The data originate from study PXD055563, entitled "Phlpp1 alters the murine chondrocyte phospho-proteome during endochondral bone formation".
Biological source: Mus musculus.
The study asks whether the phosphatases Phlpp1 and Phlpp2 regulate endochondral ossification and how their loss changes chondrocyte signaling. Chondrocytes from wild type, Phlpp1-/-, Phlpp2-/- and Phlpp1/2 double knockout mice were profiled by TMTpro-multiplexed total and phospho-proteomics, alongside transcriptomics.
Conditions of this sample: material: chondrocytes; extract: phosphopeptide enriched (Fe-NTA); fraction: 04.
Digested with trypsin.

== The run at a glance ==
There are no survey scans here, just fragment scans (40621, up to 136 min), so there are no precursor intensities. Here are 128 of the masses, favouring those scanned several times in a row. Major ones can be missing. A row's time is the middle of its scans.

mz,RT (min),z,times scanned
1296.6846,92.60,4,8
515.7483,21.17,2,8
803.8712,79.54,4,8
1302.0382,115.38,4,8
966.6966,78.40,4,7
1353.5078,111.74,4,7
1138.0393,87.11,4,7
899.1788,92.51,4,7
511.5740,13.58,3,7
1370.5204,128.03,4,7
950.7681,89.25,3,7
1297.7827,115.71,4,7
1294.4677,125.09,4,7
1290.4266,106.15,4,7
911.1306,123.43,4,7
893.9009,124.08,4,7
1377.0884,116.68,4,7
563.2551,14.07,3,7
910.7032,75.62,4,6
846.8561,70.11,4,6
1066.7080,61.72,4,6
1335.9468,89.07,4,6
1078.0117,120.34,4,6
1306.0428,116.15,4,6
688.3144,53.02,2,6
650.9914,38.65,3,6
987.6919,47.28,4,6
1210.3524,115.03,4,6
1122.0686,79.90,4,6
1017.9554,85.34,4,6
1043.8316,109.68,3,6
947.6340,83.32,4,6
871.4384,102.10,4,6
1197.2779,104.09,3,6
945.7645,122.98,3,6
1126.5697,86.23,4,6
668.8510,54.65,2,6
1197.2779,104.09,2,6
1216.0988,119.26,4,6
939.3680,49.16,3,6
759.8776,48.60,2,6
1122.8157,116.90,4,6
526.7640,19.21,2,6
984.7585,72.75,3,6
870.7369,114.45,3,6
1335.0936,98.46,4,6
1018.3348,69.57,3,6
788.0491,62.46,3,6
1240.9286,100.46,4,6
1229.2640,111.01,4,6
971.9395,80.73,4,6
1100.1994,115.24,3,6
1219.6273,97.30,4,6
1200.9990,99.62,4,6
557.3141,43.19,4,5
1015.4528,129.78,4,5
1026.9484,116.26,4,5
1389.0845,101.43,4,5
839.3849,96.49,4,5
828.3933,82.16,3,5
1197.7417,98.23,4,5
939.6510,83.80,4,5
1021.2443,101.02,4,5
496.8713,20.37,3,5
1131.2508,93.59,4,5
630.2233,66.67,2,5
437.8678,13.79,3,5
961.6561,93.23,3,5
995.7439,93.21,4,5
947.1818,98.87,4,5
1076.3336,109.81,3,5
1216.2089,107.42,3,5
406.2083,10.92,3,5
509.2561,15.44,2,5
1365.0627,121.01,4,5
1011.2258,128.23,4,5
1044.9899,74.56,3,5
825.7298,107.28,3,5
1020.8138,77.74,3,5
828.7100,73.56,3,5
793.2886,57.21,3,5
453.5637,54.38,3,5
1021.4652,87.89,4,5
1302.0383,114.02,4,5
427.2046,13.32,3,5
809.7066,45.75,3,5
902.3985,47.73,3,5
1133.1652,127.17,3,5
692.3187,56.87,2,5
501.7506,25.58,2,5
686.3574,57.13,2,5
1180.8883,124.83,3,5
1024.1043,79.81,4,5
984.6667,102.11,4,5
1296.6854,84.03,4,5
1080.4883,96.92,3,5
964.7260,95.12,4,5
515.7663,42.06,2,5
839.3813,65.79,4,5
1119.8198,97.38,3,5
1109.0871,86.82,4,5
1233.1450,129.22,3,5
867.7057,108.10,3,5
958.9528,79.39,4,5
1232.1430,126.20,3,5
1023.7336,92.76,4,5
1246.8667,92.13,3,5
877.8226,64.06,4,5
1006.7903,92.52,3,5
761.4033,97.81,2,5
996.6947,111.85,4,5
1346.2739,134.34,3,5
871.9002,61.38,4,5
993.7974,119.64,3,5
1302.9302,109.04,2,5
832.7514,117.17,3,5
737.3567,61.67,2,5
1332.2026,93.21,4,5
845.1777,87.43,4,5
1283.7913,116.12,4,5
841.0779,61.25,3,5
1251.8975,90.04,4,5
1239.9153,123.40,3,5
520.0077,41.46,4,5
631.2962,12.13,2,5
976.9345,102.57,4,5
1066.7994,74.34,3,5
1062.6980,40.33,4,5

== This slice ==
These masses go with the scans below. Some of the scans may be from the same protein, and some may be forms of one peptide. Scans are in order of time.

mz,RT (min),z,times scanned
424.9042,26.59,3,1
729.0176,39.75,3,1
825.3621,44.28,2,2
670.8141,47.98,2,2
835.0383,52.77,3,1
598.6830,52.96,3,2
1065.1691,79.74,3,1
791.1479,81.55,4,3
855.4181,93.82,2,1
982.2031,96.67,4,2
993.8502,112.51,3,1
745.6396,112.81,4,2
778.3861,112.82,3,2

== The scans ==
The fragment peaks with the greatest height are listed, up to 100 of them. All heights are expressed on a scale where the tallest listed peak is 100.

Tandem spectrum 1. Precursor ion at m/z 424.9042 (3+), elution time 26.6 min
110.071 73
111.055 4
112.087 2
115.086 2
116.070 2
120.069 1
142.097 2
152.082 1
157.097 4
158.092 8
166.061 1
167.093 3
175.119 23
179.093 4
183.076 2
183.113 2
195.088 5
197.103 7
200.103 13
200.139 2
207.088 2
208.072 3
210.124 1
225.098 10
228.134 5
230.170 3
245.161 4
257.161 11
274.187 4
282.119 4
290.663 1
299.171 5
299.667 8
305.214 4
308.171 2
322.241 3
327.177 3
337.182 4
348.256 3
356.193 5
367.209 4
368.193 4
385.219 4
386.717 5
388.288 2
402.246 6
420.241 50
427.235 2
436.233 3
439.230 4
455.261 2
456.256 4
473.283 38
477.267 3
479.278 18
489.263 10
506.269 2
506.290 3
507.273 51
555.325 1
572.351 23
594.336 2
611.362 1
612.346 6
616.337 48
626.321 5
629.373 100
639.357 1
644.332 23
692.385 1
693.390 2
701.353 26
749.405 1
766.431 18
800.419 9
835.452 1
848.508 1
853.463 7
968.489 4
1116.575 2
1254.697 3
Best candidate: [TMTpro]-DSHGVAQVR 99%
Annotation:
y6 629.37
immonium H 110.07
b2 507.27
b1 420.24
a3 616.34
y4 473.28
b4 701.35
y1 175.12
b3 644.33
y5 572.35
a2 479.28
y7 766.43
internal-AQ 200.10
y2-NH3 257.16
b2-H2O 489.26
internal-SH 225.10
b5 800.42
y1-NH3 158.09
internal-SH-CO 197.10
y8 853.46
y3 402.25
y6-NH3 612.35
b3-H2O 626.32
internal-VAQ 299.17
internal-QV 228.13
internal-GVAQ 356.19
internal-HG 195.09
y4-NH3 456.26
y3-NH3 385.22
internal-GV 157.10
y2 274.19
internal-SHG 282.12
cleaved tag 305.21
b6^2 436.23
internal-HG-CO 167.09
y8^2 427.24
internal-QV-CO 200.14
immonium R-NH3 112.09
internal-SH-H2O 207.09
y8-H2O 835.45
y5-NH3 555.33
y7-NH3 749.41

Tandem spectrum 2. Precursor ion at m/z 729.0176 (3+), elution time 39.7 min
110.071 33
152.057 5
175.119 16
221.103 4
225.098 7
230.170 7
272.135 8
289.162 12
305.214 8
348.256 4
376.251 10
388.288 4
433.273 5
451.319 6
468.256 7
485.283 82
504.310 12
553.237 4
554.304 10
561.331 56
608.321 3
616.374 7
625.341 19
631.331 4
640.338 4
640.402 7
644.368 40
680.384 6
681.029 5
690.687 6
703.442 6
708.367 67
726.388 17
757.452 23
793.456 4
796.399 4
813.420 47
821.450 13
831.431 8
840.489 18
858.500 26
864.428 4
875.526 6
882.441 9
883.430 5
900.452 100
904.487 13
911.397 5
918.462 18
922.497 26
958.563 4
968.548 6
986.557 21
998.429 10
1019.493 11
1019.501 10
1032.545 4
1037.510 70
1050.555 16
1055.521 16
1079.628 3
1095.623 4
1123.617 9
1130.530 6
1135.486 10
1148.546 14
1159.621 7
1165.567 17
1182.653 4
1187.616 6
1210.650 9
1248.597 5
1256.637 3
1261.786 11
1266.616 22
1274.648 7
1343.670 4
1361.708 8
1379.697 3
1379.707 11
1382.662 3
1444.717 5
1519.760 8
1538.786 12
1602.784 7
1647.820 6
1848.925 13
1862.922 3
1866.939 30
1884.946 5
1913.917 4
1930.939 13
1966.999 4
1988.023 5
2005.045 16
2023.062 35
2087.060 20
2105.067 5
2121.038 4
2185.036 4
Best candidate: [TMTpro]-AGAGM[Oxidation]ITQHSSTAS[Phospho]PVNR 99%
Annotation:
y9-H3PO4 900.45
y4 485.28
y10-H3PO4 1037.51
b5 708.37
b4 561.33
y8-H3PO4 813.42
b5-CH4SO 644.37
immonium H 110.07
b7-CH4SO 858.50
b7 922.50
b6-CH4SO 757.45
y12-H3PO4 1266.62
b8-CH4SO 986.56
y6-H3PO4 625.34
y7-H3PO4 726.39
y11-H3PO4 1165.57
b8 1050.56
y1 175.12
b6 821.45
b7-H2O 904.49
b3 504.31
y2 289.16
y13-H3PO4 1379.71
y5-H3PO4 554.30
y10 1135.49
b1 376.25
y9 998.43
b9-CH4SO 1123.62
b10-CH4SO 1210.65
y2-NH3 272.14
cleaved tag 305.21
y4-NH3 468.26
internal-HS 225.10
b10 1274.65
b14-H3PO4 1602.78
a9 1159.62
b9 1187.62
b2 433.27
b12-H2O 1444.72
y8 911.40
b11-H2O 1343.67
a6 793.46
a1 348.26
precursor 2185.04
b8-H2O 1032.55
b10-H2O 1256.64

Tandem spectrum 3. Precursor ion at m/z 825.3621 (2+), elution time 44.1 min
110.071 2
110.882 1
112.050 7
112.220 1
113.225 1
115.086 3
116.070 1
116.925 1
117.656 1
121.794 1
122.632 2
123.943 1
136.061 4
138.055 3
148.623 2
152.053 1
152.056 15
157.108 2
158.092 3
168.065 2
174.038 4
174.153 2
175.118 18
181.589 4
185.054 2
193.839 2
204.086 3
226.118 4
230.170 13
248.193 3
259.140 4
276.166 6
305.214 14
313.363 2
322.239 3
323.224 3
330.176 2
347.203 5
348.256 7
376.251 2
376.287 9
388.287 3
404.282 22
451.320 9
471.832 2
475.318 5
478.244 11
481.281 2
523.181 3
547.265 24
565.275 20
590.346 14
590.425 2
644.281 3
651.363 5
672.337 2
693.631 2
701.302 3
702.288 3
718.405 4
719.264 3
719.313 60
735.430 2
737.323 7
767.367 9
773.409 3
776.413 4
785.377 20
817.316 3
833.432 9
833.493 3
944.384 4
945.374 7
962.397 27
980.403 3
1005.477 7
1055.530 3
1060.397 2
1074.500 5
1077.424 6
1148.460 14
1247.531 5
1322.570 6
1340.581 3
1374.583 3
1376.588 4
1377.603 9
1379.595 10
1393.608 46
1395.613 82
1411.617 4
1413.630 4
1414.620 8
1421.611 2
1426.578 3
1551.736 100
Best candidate: [TMTpro]-VADQDGDS[Phospho]MATR 99%
Annotation:
y7-H3PO4 719.31
y9-H3PO4 962.40
y5-H3PO4 547.27
b1 404.28
y1 175.12
y11-H3PO4 1148.46
b3 590.35
cleaved tag 305.21
y4 478.24
b5 833.43
a1 376.29
b7 1005.48
y10-H3PO4 1077.42
y2 276.17
b2 475.32
b8-H3PO4 1074.50
y3 347.20
b4 718.41
y2-NH3 259.14
y1-NH3 158.09
y3-NH3 330.18
y1-H2O 157.11

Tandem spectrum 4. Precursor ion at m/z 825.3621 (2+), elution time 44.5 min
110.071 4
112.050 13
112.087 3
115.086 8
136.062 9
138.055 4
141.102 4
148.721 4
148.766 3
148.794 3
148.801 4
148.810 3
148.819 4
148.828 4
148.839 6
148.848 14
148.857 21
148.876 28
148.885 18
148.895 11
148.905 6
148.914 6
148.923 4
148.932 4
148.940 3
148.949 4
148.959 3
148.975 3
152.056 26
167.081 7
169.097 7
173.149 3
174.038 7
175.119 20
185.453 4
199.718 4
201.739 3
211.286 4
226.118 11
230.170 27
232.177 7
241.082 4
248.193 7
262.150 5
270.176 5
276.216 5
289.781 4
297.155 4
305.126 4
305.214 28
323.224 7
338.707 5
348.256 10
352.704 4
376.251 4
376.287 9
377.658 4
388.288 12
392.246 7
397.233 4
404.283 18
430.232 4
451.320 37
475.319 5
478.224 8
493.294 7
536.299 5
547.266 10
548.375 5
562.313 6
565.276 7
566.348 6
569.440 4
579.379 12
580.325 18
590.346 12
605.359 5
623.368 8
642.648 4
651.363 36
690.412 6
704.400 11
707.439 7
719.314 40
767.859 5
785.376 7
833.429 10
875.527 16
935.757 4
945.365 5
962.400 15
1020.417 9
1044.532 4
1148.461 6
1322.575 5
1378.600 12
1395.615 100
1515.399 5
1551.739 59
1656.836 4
The same precursor as scan 3 and at about the same time. Recurring here: scan 3's b1, b2, b3, b5 and y1.
Best candidate: [TMTpro]-VADQDGDS[Phospho]MATR 70%; [TMTpro]-VADQDGDSMAT[Phospho]R 20%
Positional isomers that this scan does not fully resolve.
Annotation (first sequence):
y7-H3PO4 719.31
cleaved tag 305.21
y1 175.12
b1 404.28
y9-H3PO4 962.40
b3 590.35
y5-H3PO4 547.27
b5 833.43
a1 376.29
y11-H3PO4 1148.46
b2 475.32
immonium R-NH3 112.09

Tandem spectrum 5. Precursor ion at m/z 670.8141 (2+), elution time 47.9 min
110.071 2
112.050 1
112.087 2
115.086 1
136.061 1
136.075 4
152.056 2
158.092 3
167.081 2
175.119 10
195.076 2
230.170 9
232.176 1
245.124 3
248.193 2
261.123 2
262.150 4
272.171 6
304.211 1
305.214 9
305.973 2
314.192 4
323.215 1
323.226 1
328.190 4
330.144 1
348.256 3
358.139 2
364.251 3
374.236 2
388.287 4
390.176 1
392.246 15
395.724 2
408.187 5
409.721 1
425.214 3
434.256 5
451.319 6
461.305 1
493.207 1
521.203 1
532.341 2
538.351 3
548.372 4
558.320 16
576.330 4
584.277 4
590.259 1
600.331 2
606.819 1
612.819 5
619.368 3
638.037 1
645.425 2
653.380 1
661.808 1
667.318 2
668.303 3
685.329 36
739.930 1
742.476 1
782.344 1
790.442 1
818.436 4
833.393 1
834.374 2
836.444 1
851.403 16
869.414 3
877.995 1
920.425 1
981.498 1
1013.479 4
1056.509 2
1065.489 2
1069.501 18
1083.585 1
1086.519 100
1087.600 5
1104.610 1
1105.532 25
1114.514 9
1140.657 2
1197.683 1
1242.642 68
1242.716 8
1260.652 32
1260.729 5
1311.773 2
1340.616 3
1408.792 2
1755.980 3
Best candidate: [TMTpro]-SPS[Phospho]PYYSR 98%
Annotation:
y5 685.33
y7-H3PO4 851.40
b3-H3PO4 558.32
b1 392.25
y1 175.12
cleaved tag 305.21
y3-NH3 408.19
b5-H3PO4 818.44
immonium Y 136.08
y2 262.15
y3 425.21
y2-NH3 245.12
a1 364.25
y1-NH3 158.09
y5-NH3 668.30
precursor 1340.62
y5-H2O 667.32
immonium R-NH3 112.09
b6-H3PO4 981.50
precursor-H2O^2 661.81
a2 461.31

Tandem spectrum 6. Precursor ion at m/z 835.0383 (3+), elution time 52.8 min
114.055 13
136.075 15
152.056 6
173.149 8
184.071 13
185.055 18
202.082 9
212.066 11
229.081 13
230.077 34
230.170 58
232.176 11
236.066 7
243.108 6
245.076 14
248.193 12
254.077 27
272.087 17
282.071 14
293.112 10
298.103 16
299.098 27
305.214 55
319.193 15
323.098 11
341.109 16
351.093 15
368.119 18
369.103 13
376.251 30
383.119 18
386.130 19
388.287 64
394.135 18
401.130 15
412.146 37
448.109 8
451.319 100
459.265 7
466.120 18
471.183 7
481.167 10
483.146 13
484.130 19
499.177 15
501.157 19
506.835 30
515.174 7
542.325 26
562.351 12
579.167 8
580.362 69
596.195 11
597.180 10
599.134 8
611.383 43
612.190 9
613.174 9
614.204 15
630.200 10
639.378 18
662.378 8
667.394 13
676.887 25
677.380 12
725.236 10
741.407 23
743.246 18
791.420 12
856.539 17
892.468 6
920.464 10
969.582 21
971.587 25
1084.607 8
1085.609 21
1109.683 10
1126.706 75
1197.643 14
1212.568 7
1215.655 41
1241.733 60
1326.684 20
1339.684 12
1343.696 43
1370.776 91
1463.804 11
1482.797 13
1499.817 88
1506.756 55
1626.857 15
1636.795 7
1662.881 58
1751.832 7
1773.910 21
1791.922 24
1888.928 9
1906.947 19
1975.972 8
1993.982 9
Best candidate: [Acetyl]-ADNS[Phospho]SDEYEEDNK[TMTpro]EK[TMTpro] 80%; [Acetyl]-ADNSS[Phospho]DEYEEDNK[TMTpro]EK[TMTpro] 15%
Positional isomers that this scan does not fully resolve.
Annotation (first sequence):
y1 451.32
y6 1370.78
y7 1499.82
y4 1126.71
y2 580.36
y5 1241.73
y8 1662.88
cleaved tag 305.21
b4-H3PO4 412.15
internal-DN 230.08
y3^2 506.84
y6-H2O^2 676.89
y9 1791.92
y7-H2O^2 741.41
y9-H2O 1773.91
y10 1906.95
b7-H3PO4 743.25
b6-H3PO4 614.20
b5-H3PO4 499.18
immonium Y 136.08
internal-DE 245.08
y7-NH3 1482.80
b1 114.06
b2 229.08
internal-EDNK[TMTpro] 791.42
y6-NH3^2 677.38
y2-H2O 562.35
y4-NH3 1109.68
internal-EY 293.11
y11 1993.98
internal-DN-CO 202.08
y10-H2O 1888.93
y11-H2O 1975.97
internal-DNK[TMTpro] 662.38

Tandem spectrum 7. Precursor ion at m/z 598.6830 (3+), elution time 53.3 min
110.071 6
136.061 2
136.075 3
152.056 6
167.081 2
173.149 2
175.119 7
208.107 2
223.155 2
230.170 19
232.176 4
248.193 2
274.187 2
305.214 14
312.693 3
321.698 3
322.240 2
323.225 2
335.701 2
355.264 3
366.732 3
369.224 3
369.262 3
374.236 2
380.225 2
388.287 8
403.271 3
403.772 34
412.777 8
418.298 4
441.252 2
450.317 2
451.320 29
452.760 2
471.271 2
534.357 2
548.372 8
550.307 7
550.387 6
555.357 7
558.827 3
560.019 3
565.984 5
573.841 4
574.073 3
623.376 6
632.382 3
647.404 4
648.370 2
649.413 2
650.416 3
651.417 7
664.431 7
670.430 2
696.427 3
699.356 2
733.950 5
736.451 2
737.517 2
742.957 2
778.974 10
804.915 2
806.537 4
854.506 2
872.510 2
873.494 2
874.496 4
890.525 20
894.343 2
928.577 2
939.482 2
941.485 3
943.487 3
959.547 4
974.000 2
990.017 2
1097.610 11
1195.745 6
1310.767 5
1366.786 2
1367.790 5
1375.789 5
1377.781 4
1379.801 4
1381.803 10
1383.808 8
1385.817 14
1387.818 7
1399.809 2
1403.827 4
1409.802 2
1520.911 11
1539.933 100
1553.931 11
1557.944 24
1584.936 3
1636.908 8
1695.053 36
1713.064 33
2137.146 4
Best candidate: [TMTpro]-K[TMTpro]S[Phospho]PENVK[TMTpro] 85%
Annotation:
b2-H3PO4^2 403.77
y1 451.32
y5 890.53
cleaved tag 305.21
y3 664.43
y2 550.39
b6-H3PO4^2 623.38
y6-H3PO4 959.55
b5-H3PO4^2 573.84
y3-NH3 647.40
b2-H3PO4 806.54
b1^2 369.26
y5-NH3 873.49
b1 737.52
y5-H2O 872.51
b2^2 452.76

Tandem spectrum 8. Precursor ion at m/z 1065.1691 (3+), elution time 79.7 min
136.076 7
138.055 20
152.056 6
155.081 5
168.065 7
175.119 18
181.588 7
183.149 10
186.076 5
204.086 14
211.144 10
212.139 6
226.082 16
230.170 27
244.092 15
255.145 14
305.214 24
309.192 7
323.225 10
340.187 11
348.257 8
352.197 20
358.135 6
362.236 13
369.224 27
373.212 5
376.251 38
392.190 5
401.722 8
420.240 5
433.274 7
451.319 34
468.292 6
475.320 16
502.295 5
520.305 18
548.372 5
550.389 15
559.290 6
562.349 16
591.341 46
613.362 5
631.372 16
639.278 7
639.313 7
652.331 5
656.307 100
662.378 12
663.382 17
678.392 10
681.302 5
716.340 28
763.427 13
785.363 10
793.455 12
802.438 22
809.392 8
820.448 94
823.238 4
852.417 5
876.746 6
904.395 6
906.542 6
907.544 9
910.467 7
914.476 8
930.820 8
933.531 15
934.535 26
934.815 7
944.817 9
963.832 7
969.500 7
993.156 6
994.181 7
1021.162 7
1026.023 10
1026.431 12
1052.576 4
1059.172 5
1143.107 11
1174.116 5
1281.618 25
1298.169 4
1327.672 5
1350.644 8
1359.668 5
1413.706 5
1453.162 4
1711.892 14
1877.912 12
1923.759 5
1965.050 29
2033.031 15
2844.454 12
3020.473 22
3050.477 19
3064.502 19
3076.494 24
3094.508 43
Best candidate: unidentified

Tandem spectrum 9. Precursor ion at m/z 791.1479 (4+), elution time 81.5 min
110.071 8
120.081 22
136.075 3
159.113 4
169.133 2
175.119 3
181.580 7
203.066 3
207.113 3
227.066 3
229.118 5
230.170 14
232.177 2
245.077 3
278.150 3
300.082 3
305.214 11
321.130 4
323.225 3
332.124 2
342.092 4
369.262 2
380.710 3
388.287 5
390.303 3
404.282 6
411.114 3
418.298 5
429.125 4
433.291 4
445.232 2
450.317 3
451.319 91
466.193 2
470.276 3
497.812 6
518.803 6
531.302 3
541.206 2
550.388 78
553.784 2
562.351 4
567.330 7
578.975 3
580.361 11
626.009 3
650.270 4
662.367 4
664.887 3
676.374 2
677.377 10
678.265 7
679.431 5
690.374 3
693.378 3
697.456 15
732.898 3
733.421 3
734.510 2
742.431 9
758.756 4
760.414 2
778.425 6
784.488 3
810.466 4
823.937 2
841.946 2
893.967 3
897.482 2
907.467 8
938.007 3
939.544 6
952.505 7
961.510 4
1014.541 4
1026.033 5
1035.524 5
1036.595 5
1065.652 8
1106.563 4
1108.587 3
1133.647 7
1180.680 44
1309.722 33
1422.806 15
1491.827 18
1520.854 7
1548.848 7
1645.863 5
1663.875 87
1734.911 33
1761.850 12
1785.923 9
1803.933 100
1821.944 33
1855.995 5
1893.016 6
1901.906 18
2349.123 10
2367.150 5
Best candidate: [TMTpro]-K[TMTpro]QEADELS[Phospho]GDASVEDDSFVK[TMTpro] 98%
Annotation:
y1 451.32
b10-H3PO4 1663.88
y2 550.39
b5 1180.68
b6 1309.72
b11-H3PO4 1734.91
b12-H3PO4 1821.94
immonium F 120.08
b8-H3PO4 1491.83
b12-H2O 1901.91
b7 1422.81
y3 697.46
b10 1761.85
cleaved tag 305.21
b4 1065.65
b9-H3PO4 1548.85
b3^2 497.81
b17-H3PO4 2367.15
internal-VE 229.12
y6 1014.54
b2^2 433.29
y4 784.49
internal-DE-H2O 227.07
internal-DE 245.08
internal-DS 203.07
b1^2 369.26

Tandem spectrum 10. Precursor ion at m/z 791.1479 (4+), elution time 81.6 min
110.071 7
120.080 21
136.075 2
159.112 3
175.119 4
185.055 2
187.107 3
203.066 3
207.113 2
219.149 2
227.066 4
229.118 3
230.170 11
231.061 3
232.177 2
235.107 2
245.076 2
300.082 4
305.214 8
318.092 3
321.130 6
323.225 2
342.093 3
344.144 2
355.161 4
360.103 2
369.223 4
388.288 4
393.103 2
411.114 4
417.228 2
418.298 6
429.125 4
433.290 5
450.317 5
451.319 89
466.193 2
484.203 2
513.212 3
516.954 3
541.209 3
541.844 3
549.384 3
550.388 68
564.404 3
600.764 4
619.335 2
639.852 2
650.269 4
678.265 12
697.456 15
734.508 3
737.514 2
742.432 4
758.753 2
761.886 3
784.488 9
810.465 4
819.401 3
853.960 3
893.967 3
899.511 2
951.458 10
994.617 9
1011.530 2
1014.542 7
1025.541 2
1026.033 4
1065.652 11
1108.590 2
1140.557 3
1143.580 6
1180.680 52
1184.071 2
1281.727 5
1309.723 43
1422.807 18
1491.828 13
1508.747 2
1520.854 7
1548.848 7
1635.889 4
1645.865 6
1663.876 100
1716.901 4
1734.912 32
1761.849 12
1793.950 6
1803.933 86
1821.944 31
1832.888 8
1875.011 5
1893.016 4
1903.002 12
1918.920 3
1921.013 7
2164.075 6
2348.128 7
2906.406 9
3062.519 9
The same precursor as scan 9 and at about the same time. Recurring here: that scan's b6, b7, b10, y1, y2, y3, y4 and y6.
Best candidate: [TMTpro]-K[TMTpro]QEADELS[Phospho]GDASVEDDSFVK[TMTpro] 99%
Annotation:
b10-H3PO4 1663.88
y1 451.32
y2 550.39
b5 1180.68
b6 1309.72
b11-H3PO4 1734.91
b12-H3PO4 1821.94
immonium F 120.08
b7 1422.81
y3 697.46
b8-H3PO4 1491.83
b10 1761.85
b4 1065.65
b12-H2O^2 951.46
y4 784.49
b3 994.62
cleaved tag 305.21
b11 1832.89
b9-H3PO4 1548.85
b13-H3PO4 1921.01
y6 1014.54
y7 1143.58
a6 1281.73
b2^2 433.29
internal-DE-H2O 227.07
internal-DDS-H2O 300.08
internal-VE 229.12
internal-SV 187.11
b16-H3PO4^2 1140.56
internal-SV-CO 159.11
internal-EDD-H2O 342.09
internal-DS 203.07
internal-DD 231.06
internal-DDS 318.09
b1 737.51
internal-SF-CO 207.11
internal-VED 344.14
internal-EDD 360.10
internal-DS-H2O 185.06
internal-DE 245.08
y5 899.51
b17-H3PO4^2 1184.07
internal-SF 235.11

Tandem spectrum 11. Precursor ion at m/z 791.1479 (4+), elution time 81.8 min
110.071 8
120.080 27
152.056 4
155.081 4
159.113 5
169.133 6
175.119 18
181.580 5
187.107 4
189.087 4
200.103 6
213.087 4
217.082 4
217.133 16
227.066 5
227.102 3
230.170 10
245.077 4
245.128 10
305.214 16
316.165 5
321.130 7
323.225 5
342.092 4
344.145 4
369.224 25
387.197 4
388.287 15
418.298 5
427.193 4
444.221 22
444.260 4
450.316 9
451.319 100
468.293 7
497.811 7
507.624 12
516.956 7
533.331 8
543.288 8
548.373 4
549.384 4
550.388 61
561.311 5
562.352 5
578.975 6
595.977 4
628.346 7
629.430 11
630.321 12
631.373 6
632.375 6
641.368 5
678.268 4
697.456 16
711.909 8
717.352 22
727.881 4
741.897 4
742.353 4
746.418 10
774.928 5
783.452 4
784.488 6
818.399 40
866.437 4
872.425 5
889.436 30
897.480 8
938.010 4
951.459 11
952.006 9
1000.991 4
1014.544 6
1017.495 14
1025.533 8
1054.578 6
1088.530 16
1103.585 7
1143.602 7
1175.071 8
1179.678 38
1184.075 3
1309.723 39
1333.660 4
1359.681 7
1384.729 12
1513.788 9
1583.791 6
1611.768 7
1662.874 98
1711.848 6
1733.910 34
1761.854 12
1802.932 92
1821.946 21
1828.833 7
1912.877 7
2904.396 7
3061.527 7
Same precursor as scan 9 and at about the same time. The peaks in common include that scan's b3^2, b6, b10, y1, y2, y3, y4 and y6.
Best candidate: [TMTpro]-K[TMTpro]QEADELS[Phospho]GDASVEDDSFVK[TMTpro] 99%
Annotation:
y1 451.32
y2 550.39
b6 1309.72
immonium F 120.08
b12-H3PO4 1821.95
cleaved tag 305.21
y3 697.46
b10 1761.85
b12-H2O^2 951.46
b8-H3PO4^2 746.42
b4^2 533.33
b7^2 711.91
b14-H3PO4^2 1025.53
b3^2 497.81
y6 1014.54
y4 784.49
b10-H2O^2 872.43
b9-H3PO4^2 774.93
internal-VED 344.15
b13-H2O^2 1000.99
b17-H3PO4^2 1184.08

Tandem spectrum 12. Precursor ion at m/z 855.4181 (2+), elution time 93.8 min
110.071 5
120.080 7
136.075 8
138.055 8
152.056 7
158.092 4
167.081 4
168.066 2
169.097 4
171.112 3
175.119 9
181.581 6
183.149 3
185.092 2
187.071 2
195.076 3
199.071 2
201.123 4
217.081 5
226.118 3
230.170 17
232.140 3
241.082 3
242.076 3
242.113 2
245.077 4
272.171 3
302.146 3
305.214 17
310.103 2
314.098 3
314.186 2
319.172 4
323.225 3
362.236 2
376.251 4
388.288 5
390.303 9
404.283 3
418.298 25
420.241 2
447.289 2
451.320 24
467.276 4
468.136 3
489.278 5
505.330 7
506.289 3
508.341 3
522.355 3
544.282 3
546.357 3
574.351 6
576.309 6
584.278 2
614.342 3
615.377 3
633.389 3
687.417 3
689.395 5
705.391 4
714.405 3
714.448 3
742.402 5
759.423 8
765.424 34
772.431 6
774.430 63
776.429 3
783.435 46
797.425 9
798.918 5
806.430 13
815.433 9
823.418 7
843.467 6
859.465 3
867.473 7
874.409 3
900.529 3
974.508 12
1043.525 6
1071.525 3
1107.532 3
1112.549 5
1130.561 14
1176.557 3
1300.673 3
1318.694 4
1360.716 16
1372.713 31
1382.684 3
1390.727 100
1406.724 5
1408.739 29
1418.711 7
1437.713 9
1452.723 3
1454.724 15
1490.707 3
Best candidate: [TMTpro]-LSS[Phospho]MAM[Oxidation]ISGLSGR 90%
Annotation:
b1 418.30
cleaved tag 305.21
precursor-H3PO4^2 806.43
y10-CH4SO 974.51
y1 175.12
a1 390.30
precursor-CH4SO^2 823.42
b2 505.33
y8-CH4SO 772.43
y9-CH4SO 843.47
y6 576.31
b3-H3PO4 574.35
y5 489.28
y7 689.40
b4-H3PO4 705.39
y3 319.17
y1-NH3 158.09
y3-NH3 302.15
b5 874.41
b5-H3PO4 776.43
y2 232.14
y11-H3PO4 1107.53

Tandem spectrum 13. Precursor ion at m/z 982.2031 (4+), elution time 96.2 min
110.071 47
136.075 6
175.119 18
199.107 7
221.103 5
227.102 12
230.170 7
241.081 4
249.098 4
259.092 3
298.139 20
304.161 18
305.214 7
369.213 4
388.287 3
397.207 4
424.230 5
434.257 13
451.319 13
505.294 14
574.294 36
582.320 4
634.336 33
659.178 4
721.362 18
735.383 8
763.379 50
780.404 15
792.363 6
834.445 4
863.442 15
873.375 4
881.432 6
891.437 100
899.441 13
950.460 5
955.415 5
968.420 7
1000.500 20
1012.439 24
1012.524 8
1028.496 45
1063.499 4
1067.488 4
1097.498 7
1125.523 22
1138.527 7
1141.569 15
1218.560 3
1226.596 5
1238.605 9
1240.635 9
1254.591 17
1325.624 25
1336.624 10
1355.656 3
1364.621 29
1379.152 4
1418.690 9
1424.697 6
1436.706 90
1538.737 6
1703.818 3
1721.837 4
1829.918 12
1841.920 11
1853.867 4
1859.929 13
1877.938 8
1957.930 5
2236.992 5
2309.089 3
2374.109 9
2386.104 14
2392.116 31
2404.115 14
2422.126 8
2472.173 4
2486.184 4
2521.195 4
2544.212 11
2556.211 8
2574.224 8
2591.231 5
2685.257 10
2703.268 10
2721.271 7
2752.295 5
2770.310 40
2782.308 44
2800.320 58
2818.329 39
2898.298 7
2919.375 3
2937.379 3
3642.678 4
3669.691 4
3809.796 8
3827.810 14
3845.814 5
Best candidate: [TMTpro]-EAEEQHPEAVNWEDRPST[Phospho]PTILGYEVMEER 80%; [TMTpro]-EAEEQHPEAVNWEDRPS[Phospho]TPTILGYEVMEER 15%
Positional isomers that this scan does not fully resolve.
Annotation (first sequence):
b5 891.44
y12 1436.71
y24-H3PO4 2800.32
b4 763.38
immonium H 110.07
b6 1028.50
b3 634.34
b18-H3PO4 2392.12
b9 1325.62
y8 1012.44
y9 1125.52
a6 1000.50
internal-PEA 298.14
y2 304.16
y1 175.12
b8 1254.59
a5 863.44
b2 505.29
y20-H3PO4 2404.12
y16-H3PO4 1859.93
b1 434.26
internal-PE 227.10
y12-H2O 1418.69
y10 1238.61
a4 735.38
y22-H3PO4 2574.22
internal-PT 199.11
y24 2898.30
cleaved tag 305.21
b11 1538.74
b10 1424.70
immonium Y 136.08
y7 955.42
a8 1226.60
internal-EE-H2O 241.08
internal-PEAV 397.21
b13 1853.87
b17 2309.09
internal-EE 259.09
y15-H3PO4 1703.82
y25-H3PO4 2937.38

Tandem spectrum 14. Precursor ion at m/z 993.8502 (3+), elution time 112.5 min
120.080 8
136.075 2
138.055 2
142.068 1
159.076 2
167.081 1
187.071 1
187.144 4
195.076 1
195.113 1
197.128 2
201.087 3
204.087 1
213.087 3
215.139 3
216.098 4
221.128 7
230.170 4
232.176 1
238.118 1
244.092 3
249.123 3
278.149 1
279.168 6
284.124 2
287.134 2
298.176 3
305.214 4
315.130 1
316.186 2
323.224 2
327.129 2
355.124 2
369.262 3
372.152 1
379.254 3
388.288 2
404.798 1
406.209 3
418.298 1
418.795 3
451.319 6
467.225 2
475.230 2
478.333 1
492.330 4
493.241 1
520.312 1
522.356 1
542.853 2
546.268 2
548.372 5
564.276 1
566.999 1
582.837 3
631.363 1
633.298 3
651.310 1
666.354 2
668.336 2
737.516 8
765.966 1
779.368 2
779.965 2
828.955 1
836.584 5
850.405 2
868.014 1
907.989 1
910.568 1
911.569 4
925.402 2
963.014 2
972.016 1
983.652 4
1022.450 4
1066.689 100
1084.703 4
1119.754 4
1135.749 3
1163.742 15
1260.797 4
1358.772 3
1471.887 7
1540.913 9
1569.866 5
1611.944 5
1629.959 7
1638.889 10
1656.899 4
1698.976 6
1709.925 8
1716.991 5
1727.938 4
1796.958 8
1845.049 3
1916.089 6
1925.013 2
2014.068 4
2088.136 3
Best candidate: [TMTpro]-K[TMTpro]VFT[Phospho]PPPNSASQAGDAETLTFI 99%
Annotation:
b4-H3PO4 1066.69
b5-H3PO4 1163.74
b9-H2O 1638.89
b1 737.52
b11-H2O 1796.96
b10-H2O 1709.93
immonium F 120.08
internal-TF-CO 221.13
b10-H3PO4 1629.96
b8-H3PO4 1471.89
b13-H3PO4 1916.09
y2 279.17
b8 1569.87
b2 836.58
b11-H3PO4 1716.99
b13 2014.07
b3 983.65
b9 1656.90
b6-H3PO4 1260.80
cleaved tag 305.21
b10 1727.94
internal-SQ 216.10
b3^2 492.33
internal-TL-CO 187.14
b12-H3PO4 1845.05
internal-TF 249.12
internal-PPPN 406.21
b2^2 418.80
internal-AGD 244.09
b4^2 582.84
b15-H3PO4 2088.14
b6 1358.77
internal-TLT-H2O 298.18
internal-AE 201.09
internal-TL 215.14
b1^2 369.26
internal-SA 159.08
internal-TL-H2O 197.13
b9-H3PO4^2 779.97
b12-H2O 1925.01
internal-ASQ 287.13
internal-TLT 316.19
internal-PPNSA 467.23
b12-H2O^2 963.01
internal-PPPNS 493.24
internal-DA 187.07
b11^2 907.99
internal-PPPNSA 564.28
b12^2 972.02
internal-AGDA 315.13
internal-PP 195.11
b5^2 631.36
b9^2 828.96
internal-QAGD 372.15

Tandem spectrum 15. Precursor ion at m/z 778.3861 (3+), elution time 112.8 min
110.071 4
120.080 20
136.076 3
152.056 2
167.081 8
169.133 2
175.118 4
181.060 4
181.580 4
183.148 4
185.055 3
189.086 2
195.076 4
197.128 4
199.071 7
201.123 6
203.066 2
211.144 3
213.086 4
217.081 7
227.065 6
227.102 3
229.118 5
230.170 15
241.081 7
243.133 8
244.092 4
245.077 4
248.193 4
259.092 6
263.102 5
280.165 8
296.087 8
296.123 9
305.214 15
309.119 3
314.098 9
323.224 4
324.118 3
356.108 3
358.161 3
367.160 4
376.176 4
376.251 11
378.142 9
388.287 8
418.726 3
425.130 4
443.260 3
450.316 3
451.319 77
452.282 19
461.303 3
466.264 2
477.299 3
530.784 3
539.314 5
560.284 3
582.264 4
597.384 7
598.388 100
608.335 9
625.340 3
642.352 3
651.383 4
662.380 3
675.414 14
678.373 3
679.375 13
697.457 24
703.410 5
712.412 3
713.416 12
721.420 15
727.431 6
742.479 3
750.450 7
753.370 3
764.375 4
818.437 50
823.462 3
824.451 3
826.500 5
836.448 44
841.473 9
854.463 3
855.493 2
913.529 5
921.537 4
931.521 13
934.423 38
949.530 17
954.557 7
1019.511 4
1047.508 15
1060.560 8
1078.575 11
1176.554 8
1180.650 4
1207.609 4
Best candidate: [TMTpro]-FSS[Phospho]LDLEEDSEVFK[TMTpro] 98%
Annotation:
y2 598.39
y1 451.32
b5-H3PO4 836.45
b5 934.42
y3 697.46
immonium F 120.08
b1 452.28
b6-H3PO4 949.53
cleaved tag 305.21
b4-H3PO4 721.42
b6 1047.51
b7-H3PO4 1078.58
b3-H3PO4 608.34
b7 1176.55
internal-LE 243.13
internal-EE-H2O 241.08
internal-SE 217.08
internal-SE-H2O 199.07
internal-LD-CO 201.12
internal-EE 259.09
internal-ED-H2O 227.07
b2 539.31
y4 826.50
y5 913.53
internal-LD 229.12
b8-H3PO4 1207.61
internal-ED 245.08
a6 1019.51
internal-DLE 358.16
internal-DS-H2O 185.06
internal-SE-CO 189.09
internal-DS 203.07

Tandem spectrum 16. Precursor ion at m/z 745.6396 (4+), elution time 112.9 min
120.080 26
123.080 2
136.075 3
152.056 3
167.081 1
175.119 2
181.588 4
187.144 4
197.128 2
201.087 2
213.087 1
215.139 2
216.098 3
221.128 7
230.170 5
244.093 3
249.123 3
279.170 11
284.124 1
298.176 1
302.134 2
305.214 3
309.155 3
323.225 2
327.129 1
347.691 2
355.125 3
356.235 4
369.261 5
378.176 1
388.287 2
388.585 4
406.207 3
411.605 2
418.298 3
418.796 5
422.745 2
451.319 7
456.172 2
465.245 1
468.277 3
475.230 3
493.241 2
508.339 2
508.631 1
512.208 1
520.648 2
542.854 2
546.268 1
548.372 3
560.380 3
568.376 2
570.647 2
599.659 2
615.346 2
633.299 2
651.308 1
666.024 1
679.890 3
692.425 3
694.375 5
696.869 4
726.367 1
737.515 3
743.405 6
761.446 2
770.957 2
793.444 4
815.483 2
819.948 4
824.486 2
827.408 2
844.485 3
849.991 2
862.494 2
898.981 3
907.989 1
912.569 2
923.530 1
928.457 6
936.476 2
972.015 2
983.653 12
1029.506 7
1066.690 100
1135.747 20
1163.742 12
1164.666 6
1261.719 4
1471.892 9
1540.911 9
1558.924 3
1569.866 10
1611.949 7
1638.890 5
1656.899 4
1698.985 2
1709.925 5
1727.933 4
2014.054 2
The same neutral mass as scan 14, at another charge and at about the same time. Shared peaks include scan 14's b3, b8, b9, b10, b11^2, b12^2, b13 and y2.
Best candidate: [TMTpro]-K[TMTpro]VFT[Phospho]PPPNSASQAGDAETLTFI 99%
Annotation:
b4-H3PO4 1066.69
immonium F 120.08
b5-H3PO4 1163.74
b3 983.65
y2 279.17
b8 1569.87
b8-H3PO4 1471.89
internal-TF-CO 221.13
b4 1164.67
b10-H2O 1709.93
b1^2 369.26
b9-H2O 1638.89
b2^2 418.80
b9 1656.90
b10 1727.93
internal-TL-CO 187.14
b5 1261.72
b9-H2O^2 819.95
internal-TF 249.12
internal-SQ 216.10
internal-AGD 244.09
b11-H2O^2 898.98
b9-H3PO4 1558.92
cleaved tag 305.21
b6^2 679.89
internal-PPN 309.16
b1 737.52
internal-PPPN 406.21
b10-H3PO4^2 815.48
internal-AE 201.09
b13 2014.05
internal-TL-H2O 197.13
internal-TL 215.14
internal-PPPNS 493.24
internal-AET 302.13
b12^2 972.02
internal-AET-H2O 284.12
b11^2 907.99

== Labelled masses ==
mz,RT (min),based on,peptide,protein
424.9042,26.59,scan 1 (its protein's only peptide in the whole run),[TMTpro]-DSHGVAQVR,Rps13 (rests on one peptide)
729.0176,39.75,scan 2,[TMTpro]-AGAGM[Oxidation]ITQHSSTAS[Phospho]PVNR,Sltm
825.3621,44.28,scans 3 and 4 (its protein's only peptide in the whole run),[TMTpro]-VADQDGDS[Phospho]MATR,Rcn3 (rests on one peptide)
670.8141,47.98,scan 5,[TMTpro]-SPS[Phospho]PYYSR,Tra2b (or a close relative)
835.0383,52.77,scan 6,[Acetyl]-ADNS[Phospho]SDEYEEDNK[TMTpro]EK[TMTpro] (site uncertain),Ift46
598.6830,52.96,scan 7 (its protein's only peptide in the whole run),[TMTpro]-K[TMTpro]S[Phospho]PENVK[TMTpro],Nol7 (rests on one peptide)
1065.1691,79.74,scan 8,unassigned,-
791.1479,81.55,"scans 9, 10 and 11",[TMTpro]-K[TMTpro]QEADELS[Phospho]GDASVEDDSFVK[TMTpro],Sltm
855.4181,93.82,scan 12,[TMTpro]-LSS[Phospho]MAM[Oxidation]ISGLSGR,Mylk
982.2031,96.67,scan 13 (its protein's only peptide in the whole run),[TMTpro]-EAEEQHPEAVNWEDRPST[Phospho]PTILGYEVMEER (site uncertain),Snx16 (rests on one peptide)
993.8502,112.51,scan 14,[TMTpro]-K[TMTpro]VFT[Phospho]PPPNSASQAGDAETLTFI,Ift46
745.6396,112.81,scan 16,[TMTpro]-K[TMTpro]VFT[Phospho]PPPNSASQAGDAETLTFI,Ift46
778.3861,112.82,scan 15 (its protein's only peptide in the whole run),[TMTpro]-FSS[Phospho]LDLEEDSEVFK[TMTpro],Pdlim2 (rests on one peptide)

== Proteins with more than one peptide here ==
- Scans 2, 9, 10 and 11: 2 peptides of SAFB-like transcription modulator (Sltm, Q8CH25). These scans cover residues 86-105 and 986-1003 of its 1031 residues.
- Scans 6, 14 and 16: 2 peptides of Intraflagellar transport protein 46 homolog (Ift46, Q9DB07). These scans cover residues 2-16 and 280-301 of its 301 residues.